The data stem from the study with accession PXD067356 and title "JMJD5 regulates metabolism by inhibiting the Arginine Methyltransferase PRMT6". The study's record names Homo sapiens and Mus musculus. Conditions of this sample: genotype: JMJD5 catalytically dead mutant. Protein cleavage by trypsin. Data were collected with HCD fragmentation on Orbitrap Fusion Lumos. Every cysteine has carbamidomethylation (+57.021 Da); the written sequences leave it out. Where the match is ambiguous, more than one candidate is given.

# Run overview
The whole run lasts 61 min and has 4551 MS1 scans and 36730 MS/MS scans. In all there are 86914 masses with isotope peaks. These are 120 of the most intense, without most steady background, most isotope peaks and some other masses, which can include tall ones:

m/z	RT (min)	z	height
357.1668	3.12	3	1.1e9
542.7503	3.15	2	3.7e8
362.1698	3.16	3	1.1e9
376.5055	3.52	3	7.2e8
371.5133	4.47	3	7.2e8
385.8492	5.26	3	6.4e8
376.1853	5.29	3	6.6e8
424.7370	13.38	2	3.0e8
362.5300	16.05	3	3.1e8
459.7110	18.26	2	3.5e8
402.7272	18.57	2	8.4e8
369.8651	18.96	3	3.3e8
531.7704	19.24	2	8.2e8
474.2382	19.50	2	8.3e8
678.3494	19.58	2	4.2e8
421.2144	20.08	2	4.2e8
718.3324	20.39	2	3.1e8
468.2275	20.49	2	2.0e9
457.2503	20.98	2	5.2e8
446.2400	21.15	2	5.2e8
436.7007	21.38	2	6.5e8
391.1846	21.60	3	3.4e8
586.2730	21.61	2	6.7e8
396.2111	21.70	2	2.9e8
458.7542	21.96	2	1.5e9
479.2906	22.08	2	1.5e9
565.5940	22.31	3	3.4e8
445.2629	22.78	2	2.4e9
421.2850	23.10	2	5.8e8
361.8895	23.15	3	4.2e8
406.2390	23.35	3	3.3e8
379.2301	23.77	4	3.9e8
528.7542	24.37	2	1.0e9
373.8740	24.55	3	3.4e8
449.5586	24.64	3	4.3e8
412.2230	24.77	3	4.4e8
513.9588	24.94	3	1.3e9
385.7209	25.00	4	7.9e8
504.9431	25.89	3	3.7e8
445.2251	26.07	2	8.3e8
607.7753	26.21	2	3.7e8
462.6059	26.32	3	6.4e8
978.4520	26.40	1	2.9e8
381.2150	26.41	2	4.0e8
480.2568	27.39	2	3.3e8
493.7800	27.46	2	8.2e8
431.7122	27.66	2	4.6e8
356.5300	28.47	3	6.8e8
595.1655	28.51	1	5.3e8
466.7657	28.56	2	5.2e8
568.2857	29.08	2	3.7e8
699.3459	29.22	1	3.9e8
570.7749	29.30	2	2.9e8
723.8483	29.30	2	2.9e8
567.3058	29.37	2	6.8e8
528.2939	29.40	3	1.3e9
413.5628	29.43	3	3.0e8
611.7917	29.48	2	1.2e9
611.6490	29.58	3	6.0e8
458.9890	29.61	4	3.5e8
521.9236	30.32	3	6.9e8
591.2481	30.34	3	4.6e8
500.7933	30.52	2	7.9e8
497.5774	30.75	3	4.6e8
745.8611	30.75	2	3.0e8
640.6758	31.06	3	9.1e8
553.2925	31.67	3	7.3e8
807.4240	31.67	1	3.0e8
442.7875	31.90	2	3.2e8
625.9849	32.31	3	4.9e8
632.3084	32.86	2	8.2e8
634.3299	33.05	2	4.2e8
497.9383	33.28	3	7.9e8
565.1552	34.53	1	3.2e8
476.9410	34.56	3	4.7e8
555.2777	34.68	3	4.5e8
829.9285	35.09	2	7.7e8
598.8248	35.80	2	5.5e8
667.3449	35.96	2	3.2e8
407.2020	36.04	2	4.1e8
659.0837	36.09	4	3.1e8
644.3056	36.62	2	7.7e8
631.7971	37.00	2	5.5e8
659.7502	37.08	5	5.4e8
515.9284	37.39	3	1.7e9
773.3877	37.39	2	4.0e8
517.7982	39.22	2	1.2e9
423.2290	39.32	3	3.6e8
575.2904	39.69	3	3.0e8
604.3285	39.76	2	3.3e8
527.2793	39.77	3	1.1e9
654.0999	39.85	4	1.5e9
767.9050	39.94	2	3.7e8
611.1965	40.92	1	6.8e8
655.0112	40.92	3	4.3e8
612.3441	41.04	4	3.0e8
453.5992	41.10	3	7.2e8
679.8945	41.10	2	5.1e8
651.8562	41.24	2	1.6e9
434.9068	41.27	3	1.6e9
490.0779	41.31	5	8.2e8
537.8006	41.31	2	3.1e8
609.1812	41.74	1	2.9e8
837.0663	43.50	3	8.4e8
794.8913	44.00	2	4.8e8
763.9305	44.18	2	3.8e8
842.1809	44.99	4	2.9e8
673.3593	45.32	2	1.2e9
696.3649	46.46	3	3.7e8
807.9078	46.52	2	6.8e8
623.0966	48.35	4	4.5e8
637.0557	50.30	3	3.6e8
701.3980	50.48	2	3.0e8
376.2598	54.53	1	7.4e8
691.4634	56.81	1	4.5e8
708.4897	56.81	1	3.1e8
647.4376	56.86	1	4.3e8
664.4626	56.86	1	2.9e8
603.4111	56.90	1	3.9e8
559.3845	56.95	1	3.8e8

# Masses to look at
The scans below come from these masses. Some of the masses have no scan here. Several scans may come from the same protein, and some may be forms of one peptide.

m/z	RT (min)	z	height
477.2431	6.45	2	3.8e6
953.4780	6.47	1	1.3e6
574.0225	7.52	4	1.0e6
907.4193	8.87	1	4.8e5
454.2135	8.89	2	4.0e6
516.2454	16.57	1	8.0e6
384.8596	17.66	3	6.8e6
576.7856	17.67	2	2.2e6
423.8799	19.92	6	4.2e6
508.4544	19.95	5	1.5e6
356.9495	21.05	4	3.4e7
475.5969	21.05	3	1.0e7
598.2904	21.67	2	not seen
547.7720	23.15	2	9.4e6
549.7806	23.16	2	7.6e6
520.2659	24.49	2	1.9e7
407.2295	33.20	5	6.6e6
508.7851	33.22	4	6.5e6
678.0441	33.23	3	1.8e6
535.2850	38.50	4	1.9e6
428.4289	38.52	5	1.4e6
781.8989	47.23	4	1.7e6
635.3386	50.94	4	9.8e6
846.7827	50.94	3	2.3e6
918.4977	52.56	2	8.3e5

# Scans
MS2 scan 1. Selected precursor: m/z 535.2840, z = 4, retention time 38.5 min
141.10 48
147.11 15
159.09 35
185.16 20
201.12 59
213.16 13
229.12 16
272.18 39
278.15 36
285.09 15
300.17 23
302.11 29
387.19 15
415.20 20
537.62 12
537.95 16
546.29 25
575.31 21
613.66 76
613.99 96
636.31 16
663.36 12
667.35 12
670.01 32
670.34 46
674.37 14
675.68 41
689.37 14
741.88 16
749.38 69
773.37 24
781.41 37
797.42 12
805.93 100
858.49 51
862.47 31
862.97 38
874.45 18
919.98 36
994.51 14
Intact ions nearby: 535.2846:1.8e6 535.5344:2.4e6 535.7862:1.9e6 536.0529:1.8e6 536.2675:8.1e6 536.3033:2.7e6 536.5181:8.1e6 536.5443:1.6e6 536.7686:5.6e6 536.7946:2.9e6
Fragment annotation: y1 +K (147.11), y2 +M (278.15), y5 +SRD (636.31), y6 +H (773.37), y6 2+ (387.19), y11 2+ (663.36), y13 2+ +GD (749.38), y14 2+ +L (805.93), y14 3+ (537.62), y15 2+ +I (862.47), y15 3+ (575.31), y16 2+ +D (919.98), y16 3+ (613.66), y17 3+ +W (675.68), b2 +IW (300.17), b3 +D (415.20), y14-NH3 2+ (797.42), b12-H2O 2+ (674.37), a2 (272.18), internal LV-CO (185.16), internal SL (201.12), internal LV (213.16), internal DI (229.12), internal WD (302.11), W immonium (159.09), y14 3+ iso1 (537.95), y16 3+ iso1 (613.99), y15 2+ iso1 (862.97)
Call: IWDILGDRPSLVHSRDMK
ID confidence: 99%

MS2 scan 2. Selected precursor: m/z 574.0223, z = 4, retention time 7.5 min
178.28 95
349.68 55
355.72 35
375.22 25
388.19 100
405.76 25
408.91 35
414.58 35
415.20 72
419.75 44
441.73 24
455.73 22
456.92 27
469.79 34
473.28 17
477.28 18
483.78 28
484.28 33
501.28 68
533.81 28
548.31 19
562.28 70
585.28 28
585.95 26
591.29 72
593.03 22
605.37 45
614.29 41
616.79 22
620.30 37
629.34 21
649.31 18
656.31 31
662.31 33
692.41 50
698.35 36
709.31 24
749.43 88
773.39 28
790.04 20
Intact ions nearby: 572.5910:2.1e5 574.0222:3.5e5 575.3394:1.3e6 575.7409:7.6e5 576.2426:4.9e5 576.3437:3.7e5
Fragment annotation: none
Call: unknown

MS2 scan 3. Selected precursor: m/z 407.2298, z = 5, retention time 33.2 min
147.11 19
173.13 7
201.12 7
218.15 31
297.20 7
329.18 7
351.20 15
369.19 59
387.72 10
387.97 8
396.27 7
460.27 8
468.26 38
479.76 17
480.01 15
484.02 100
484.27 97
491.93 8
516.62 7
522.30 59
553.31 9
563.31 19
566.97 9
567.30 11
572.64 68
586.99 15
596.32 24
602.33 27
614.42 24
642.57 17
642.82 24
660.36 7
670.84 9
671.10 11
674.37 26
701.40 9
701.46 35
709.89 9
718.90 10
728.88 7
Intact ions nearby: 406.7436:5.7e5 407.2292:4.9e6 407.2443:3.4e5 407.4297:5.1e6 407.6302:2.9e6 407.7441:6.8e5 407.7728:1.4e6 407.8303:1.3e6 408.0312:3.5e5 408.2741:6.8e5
Fragment annotation: y1 +K (147.11), y2 +A (218.15), y12 3+ (522.30), b4 (468.26), y2-NH3 (201.12), y3-H2O (329.18), b11-NH3 2+ (709.89)
Call: VPRDWREQVLRHIEAK
ID confidence: 90%

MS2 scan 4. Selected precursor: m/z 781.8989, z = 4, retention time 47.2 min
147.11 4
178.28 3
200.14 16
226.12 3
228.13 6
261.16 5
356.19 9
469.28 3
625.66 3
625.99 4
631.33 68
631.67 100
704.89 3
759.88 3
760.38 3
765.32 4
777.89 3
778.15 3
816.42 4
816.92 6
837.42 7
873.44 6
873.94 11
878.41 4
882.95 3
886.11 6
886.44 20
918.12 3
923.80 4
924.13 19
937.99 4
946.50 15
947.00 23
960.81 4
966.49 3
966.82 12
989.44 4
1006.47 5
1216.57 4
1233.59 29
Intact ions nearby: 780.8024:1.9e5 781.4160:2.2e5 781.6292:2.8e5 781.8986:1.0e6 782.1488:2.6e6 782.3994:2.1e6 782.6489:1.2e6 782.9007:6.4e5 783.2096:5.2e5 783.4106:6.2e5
Fragment annotation: y1 +K (147.11), y2 +N (261.16), y12 2+ (704.89), y16 2+ (946.50), y16 3+ (631.33), y22 3+ (886.11), y23 3+ +L (923.80), y24 3+ +Q (966.49), b2 +NL (228.13), b3 +Q (356.19), b4 +L (469.28), b10 (1233.59), y16-NH3 2+ (937.99), b10-NH3 (1216.57), a2 (200.14), y16 3+ iso1 (631.67), y16 2+ iso1 (947.00)
Call: NLQLFMENKDPRDDLFDRLTTTSLNK
ID confidence: 90%

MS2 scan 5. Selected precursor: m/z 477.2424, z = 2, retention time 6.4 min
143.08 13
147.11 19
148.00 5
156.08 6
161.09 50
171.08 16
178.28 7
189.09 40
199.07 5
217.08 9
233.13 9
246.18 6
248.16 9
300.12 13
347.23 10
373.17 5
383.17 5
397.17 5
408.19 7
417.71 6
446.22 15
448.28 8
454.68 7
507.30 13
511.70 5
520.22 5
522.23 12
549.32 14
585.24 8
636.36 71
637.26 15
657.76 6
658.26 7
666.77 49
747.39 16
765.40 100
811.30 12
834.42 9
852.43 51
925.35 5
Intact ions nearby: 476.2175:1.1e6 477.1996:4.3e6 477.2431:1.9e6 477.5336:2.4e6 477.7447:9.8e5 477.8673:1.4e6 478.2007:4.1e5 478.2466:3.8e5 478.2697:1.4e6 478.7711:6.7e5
Fragment annotation: y1 +K (147.11), y2 +V (246.18), y3 +T (347.23), y4 +T (448.28), y5 +T (549.32), y6 +S (636.36), y7 +E (765.40), y8 +S (852.43), b2 +TS (189.09), y7-H2O (747.39), y8-H2O (834.42), y8-H2O 2+ (417.71), b2-H2O (171.08), b3-H2O (300.12), a2 (161.09), internal SE-H2O (199.07), internal SE (217.08)
Call: TSESTTTVK
ID confidence: 99%

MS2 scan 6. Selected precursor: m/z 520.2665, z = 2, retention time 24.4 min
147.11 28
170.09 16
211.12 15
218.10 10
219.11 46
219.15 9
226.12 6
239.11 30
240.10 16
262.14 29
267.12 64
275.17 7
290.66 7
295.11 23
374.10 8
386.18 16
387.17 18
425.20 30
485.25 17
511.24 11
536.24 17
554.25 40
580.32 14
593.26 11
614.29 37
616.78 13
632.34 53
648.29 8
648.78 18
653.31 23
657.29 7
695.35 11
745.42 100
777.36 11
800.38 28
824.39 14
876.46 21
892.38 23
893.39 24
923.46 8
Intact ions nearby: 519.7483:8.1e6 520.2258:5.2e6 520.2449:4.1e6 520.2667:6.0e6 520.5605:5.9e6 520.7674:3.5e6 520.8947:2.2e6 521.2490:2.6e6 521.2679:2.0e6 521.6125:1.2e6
Fragment annotation: y1 +K (147.11), y2 +Q (275.17), y6 (632.34), y7 +I (745.42), y8 +M (876.46), b2 +YM (295.11), b6-H2O (648.29), a2 (267.12)
Call: YMIGNSVQK
ID confidence: 99%
Probable second peptide in the scan: NMQDM[Oxidation]VEDYRNK/3 at m/z 520.23, with y4 (580.32), y5 (695.35), y6 (824.39), y7 (923.46)

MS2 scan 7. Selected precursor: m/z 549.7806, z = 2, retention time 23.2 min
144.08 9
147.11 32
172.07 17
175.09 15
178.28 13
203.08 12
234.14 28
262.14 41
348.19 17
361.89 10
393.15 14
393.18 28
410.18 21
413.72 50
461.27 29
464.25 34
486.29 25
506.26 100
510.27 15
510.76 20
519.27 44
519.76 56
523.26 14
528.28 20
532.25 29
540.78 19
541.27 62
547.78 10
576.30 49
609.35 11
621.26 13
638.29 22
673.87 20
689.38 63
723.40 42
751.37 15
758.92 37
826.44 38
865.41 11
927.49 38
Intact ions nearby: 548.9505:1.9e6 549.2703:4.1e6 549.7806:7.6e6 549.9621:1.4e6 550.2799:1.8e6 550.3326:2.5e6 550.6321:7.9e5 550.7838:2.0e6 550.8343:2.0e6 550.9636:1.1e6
Fragment annotation: y1 +K (147.11), y2 +S (234.14), y3 +N (348.19), y4 +I (461.27), y5 +D (576.30), y6 +I (689.38), y7 +H (826.44), y7 2+ (413.72), y8 +T (927.49), y8 2+ (464.25), b1 +[Carbamyl]-Q (172.07), b3 +TH (410.18), b4 +I (523.26), b5 +D (638.29), b6 +I (751.37), b7 +N (865.41), b3-NH3 (393.15), b5-NH3 (621.26), a1 (144.08), precursor-H2O 2+ (540.78), precursor-NH3 2+ (541.27)
Call: [Carbamyl]-QTHIDINSK
ID confidence: 85%

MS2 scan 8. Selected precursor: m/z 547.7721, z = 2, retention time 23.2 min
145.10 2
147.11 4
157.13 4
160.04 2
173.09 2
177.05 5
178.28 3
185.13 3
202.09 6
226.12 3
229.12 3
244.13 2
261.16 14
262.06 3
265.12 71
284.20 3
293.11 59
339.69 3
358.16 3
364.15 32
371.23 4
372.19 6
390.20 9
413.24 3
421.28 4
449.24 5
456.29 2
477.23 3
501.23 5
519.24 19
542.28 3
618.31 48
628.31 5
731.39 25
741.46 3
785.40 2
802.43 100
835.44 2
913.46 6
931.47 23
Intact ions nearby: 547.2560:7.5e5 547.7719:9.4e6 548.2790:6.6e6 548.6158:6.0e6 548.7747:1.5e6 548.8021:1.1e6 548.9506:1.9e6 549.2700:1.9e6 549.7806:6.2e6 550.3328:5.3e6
Fragment annotation: y1 +K (147.11), y2 +N (261.16), y3 +E (390.20), y4 +E (519.24), y5 +V (618.31), y6 +I (731.39), y7 +A (802.43), y8 +E (931.47), b2 +YE (293.11), b3 +A (364.15), b4 +I (477.23), y2-NH3 (244.13), y3-H2O (372.19), y4-H2O (501.23), y7-NH3 (785.40), y8-H2O (913.46), a2 (265.12), a4 (449.24), internal AI-CO (157.13), internal AI (185.13), internal VE (229.12), internal AIV (284.20), internal VEE (358.16), internal EAIV (413.24)
Call: YEAIVEENK
ID confidence: 99%

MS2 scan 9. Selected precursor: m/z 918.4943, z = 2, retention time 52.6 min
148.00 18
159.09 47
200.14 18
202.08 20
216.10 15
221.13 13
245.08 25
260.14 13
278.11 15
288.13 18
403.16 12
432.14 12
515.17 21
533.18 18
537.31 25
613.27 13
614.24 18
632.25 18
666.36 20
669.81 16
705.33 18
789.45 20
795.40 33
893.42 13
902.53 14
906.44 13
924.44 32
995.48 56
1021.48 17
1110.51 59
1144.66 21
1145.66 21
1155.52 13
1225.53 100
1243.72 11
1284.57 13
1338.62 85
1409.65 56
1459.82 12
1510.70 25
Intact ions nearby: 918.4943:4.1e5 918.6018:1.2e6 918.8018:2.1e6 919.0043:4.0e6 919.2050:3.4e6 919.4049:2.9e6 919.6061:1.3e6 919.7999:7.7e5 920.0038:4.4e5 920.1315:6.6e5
Fragment annotation: y7 (789.45), y8 +I (902.53), y10 +EL (1144.66), y11 +V (1243.72), a2 (221.13), y10 iso1 (1145.66)
Call: TFQN[Deamidated]TVELIIVREVSS
ID confidence: 70%

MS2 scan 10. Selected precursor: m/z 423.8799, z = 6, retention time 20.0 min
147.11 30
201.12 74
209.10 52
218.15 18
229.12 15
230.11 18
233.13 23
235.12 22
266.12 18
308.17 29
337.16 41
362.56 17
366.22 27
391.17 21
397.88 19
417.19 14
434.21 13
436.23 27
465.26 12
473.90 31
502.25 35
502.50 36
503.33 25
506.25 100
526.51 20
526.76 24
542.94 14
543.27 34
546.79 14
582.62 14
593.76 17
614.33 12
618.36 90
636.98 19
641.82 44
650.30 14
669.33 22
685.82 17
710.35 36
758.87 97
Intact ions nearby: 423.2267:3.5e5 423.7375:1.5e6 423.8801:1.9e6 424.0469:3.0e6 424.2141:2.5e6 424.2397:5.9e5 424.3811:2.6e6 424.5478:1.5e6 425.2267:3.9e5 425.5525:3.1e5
Fragment annotation: y1 +K (147.11), y2 +A (218.15), y11 2+ (641.82), y12 2+ +H (710.35), y12 3+ (473.90), y13 2+ +P (758.87), y13 3+ (506.25), y15 3+ +TQ (582.62), y16 3+ +Y (636.98), y17 3+ +P (669.33), b3 +VAH (308.17), b4 +Q (436.23), y2-NH3 (201.12), internal AH (209.10), internal TQ (230.11), internal PH (235.12), internal HQ (266.12), internal AHQ (337.16), internal AHQP (434.21)
Call: VAHQPPYTQPHCSPRQGHELAK
ID confidence: 90%

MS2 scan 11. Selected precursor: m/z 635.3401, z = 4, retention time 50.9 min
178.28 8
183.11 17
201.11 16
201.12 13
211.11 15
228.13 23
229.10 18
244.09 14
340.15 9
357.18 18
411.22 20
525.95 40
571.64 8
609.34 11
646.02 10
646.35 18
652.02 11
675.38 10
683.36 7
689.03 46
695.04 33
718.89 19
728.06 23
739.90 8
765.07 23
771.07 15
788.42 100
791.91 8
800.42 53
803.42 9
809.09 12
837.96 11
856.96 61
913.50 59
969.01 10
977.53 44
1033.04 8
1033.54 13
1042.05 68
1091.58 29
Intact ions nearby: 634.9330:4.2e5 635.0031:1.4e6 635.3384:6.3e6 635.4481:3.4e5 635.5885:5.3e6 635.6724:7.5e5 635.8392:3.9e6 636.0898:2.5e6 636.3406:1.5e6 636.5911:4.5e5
Fragment annotation: y12 2+ (718.89), y13 2+ +Y (800.42), y14 2+ +L (856.96), y14 3+ (571.64), y15 2+ +L (913.50), y15 3+ (609.34), y16 2+ +Q (977.53), y16 3+ (652.02), y17 2+ +E (1042.05), y17 3+ (695.04), y18 2+ +V (1091.58), y18 3+ (728.06), y19 3+ +E (771.07), y20 3+ +N (809.09), b2 +LN (228.13), b3 +E (357.18), b16 3+ (683.36), y13-NH3 2+ (791.91), y16-NH3 2+ (969.01), y17-H2O 2+ (1033.04), y17-NH3 2+ (1033.54), b2-NH3 (211.11), b3-NH3 (340.15), internal SL-H2O (183.11), internal SL (201.12), internal NE (244.09)
Call: LNEVEQLLYYLQNRRDSLSGK
ID confidence: 99%

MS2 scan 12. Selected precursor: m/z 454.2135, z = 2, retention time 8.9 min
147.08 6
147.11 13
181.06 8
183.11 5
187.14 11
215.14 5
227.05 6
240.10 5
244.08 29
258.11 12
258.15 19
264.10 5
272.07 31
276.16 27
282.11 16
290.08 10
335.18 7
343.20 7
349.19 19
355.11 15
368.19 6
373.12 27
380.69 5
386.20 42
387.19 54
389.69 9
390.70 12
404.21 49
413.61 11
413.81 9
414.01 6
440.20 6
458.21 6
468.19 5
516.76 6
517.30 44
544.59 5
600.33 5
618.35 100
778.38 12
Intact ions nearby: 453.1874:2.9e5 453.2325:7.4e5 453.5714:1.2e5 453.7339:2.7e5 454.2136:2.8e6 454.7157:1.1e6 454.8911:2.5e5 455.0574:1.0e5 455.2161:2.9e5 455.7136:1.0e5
Fragment annotation: y1 +K (147.11), y2 +E (276.16), y3 +Q (404.21), y4 +I (517.30), y5 +T (618.35), y6 +C (778.38), y6 2+ (389.69), b2 +EC (290.08), y2-H2O (258.15), y3-H2O (386.20), y3-NH3 (387.19), y5-H2O (600.33), y6-H2O 2+ (380.69), b2-H2O (272.07), b3-H2O (373.12), internal TI-CO (187.14), internal TI (215.14), internal QE-H2O (240.10), internal QE (258.11), internal TIQ (343.20)
Call: ECTIQEK
ID confidence: 99%

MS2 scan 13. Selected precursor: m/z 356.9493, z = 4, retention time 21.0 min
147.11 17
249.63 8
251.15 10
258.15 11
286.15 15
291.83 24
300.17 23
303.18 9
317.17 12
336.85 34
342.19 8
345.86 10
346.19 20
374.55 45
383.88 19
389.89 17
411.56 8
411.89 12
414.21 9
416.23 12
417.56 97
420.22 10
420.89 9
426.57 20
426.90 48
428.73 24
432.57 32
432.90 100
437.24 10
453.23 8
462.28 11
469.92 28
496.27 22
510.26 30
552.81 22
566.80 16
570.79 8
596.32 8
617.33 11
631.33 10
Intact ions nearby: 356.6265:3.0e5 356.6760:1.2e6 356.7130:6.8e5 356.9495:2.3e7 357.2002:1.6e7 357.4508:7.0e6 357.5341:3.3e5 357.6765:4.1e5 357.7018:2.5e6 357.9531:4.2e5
Fragment annotation: y1 +K (147.11), b2 +RE (286.15), b3 +Q (414.21), b6 2+ +FRR (437.24), b6 3+ (291.83), b7 3+ +Y (346.19), b8 3+ +L (383.88), b9 3+ +E (426.90), y2-H2O (258.15), b6-NH3 2+ (428.73), b7-NH3 2+ (510.26), b8-NH3 2+ (566.80), b9-NH3 2+ (631.33)
Call: REQFRRYLEK
ID confidence: 99%

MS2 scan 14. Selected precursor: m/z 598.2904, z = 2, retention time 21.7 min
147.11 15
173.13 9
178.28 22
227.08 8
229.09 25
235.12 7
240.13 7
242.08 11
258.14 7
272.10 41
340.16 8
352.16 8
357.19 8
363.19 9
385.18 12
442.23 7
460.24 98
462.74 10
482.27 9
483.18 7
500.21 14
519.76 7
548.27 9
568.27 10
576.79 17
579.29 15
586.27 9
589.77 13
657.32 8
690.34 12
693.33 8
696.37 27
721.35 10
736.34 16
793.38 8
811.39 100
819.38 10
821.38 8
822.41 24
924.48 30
Fragment annotation: y1 +K (147.11), y3 +SE (363.19), y4 +P (460.24), y6 +VH (696.37), y7 +D (811.39), y8 +I (924.48), y8 2+ (462.74), y9 2+ +N (519.76), y10 2+ +G (548.27), b3 +[Carbamyl]-GGN (272.10), b4 +I (385.18), b5 +D (500.21), b7 +VH (736.34), y2-H2O (258.14), y4-H2O (442.23), y5-H2O (579.29), y7-H2O (793.38), b5-NH3 (483.18), a4 (357.19), precursor-NH3 2+ (589.77), internal HP (235.12), internal DVH (352.16)
Call: [Carbamyl]-GGNIDVHPSEK
ID confidence: 90%

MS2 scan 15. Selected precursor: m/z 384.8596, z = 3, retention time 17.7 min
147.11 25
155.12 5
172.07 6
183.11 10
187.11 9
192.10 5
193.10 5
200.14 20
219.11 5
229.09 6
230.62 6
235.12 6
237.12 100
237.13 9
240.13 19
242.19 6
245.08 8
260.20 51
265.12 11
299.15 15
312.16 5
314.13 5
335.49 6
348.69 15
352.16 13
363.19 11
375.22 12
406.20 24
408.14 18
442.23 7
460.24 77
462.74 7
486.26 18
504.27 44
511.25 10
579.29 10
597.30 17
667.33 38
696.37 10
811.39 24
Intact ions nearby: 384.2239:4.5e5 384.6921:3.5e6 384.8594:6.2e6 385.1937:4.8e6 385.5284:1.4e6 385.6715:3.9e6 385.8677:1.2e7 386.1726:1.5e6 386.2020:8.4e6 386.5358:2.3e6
Relative to scan 14, the neutral mass is about 43.01 Da lighter. Recurring here: that scan's y1, y3, y4, y6, y7 and y8 2+. Shifted by that mass: that scan's b3 to 229.09.
Fragment annotation: y1 +K (147.11), y3 +SE (363.19), y4 +P (460.24), y4 2+ (230.62), y5 +H (597.30), y5 2+ (299.15), y6 +V (696.37), y6 2+ (348.69), y7 +D (811.39), y7 2+ (406.20), y8 2+ +I (462.74), b3 +GGN (229.09), y4-H2O (442.23), y5-H2O (579.29), y9-NH3 2+ (511.25), internal PSE (314.13), internal DVH (352.16)
Call: GGNIDVHPSEK
ID confidence: 99%

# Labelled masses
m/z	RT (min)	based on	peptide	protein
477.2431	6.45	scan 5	TSESTTTVK	ERBIN
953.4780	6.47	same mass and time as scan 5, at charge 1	TSESTTTVK	ERBIN
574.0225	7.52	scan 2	unknown	-
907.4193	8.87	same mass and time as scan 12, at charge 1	ECTIQEK	PHF5A
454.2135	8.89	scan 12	ECTIQEK	PHF5A
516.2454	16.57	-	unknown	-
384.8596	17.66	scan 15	GGNIDVHPSEK	KIFAP3
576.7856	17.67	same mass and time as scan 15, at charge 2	GGNIDVHPSEK	KIFAP3
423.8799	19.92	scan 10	VAHQPPYTQPHCSPRQGHELAK	ERBIN
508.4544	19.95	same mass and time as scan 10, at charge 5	VAHQPPYTQPHCSPRQGHELAK	ERBIN
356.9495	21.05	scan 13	REQFRRYLEK	MYCBP
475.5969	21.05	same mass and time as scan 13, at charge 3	REQFRRYLEK	MYCBP
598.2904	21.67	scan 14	[Carbamyl]-GGNIDVHPSEK	KIFAP3
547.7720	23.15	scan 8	YEAIVEENK	MYCBP
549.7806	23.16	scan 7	[Carbamyl]-QTHIDINSK	ERBIN
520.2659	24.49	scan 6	YMIGNSVQK	ERBIN
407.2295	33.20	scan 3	VPRDWREQVLRHIEAK	ERBIN
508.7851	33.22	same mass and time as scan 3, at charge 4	VPRDWREQVLRHIEAK	ERBIN
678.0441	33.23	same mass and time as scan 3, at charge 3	VPRDWREQVLRHIEAK	ERBIN
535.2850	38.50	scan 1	IWDILGDRPSLVHSRDMK	PWP1
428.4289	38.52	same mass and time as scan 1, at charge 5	IWDILGDRPSLVHSRDMK	PWP1
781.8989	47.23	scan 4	NLQLFMENKDPRDDLFDRLTTTSLNK	TOP1MT
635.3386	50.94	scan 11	LNEVEQLLYYLQNRRDSLSGK	KIFAP3
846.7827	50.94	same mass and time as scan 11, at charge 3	LNEVEQLLYYLQNRRDSLSGK	KIFAP3
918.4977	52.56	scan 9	TFQN[Deamidated]TVELIIVREVSS (uncertain)	ERBIN, if the peptide is right

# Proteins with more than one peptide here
- Scans 3, 5, 6, 7 and 10: 5 peptides of Erbin (ERBIN, Q96RT1). These scans cover residues 535-543, 552-560, 686-694, 1192-1207 and 1298-1319 of its 1412 residues. Scan 9 may belong here too.
- Scans 8 and 13: 2 peptides of c-Myc-binding protein (MYCBP, Q99417). These scans cover residues 11-20 and 76-84 of its 103 residues.
- Scans 11, 14 and 15: 2 peptides of Kinesin-associated protein 3 (KIFAP3, Q92845). These scans cover residues 15-25 and 86-106 of its 792 residues.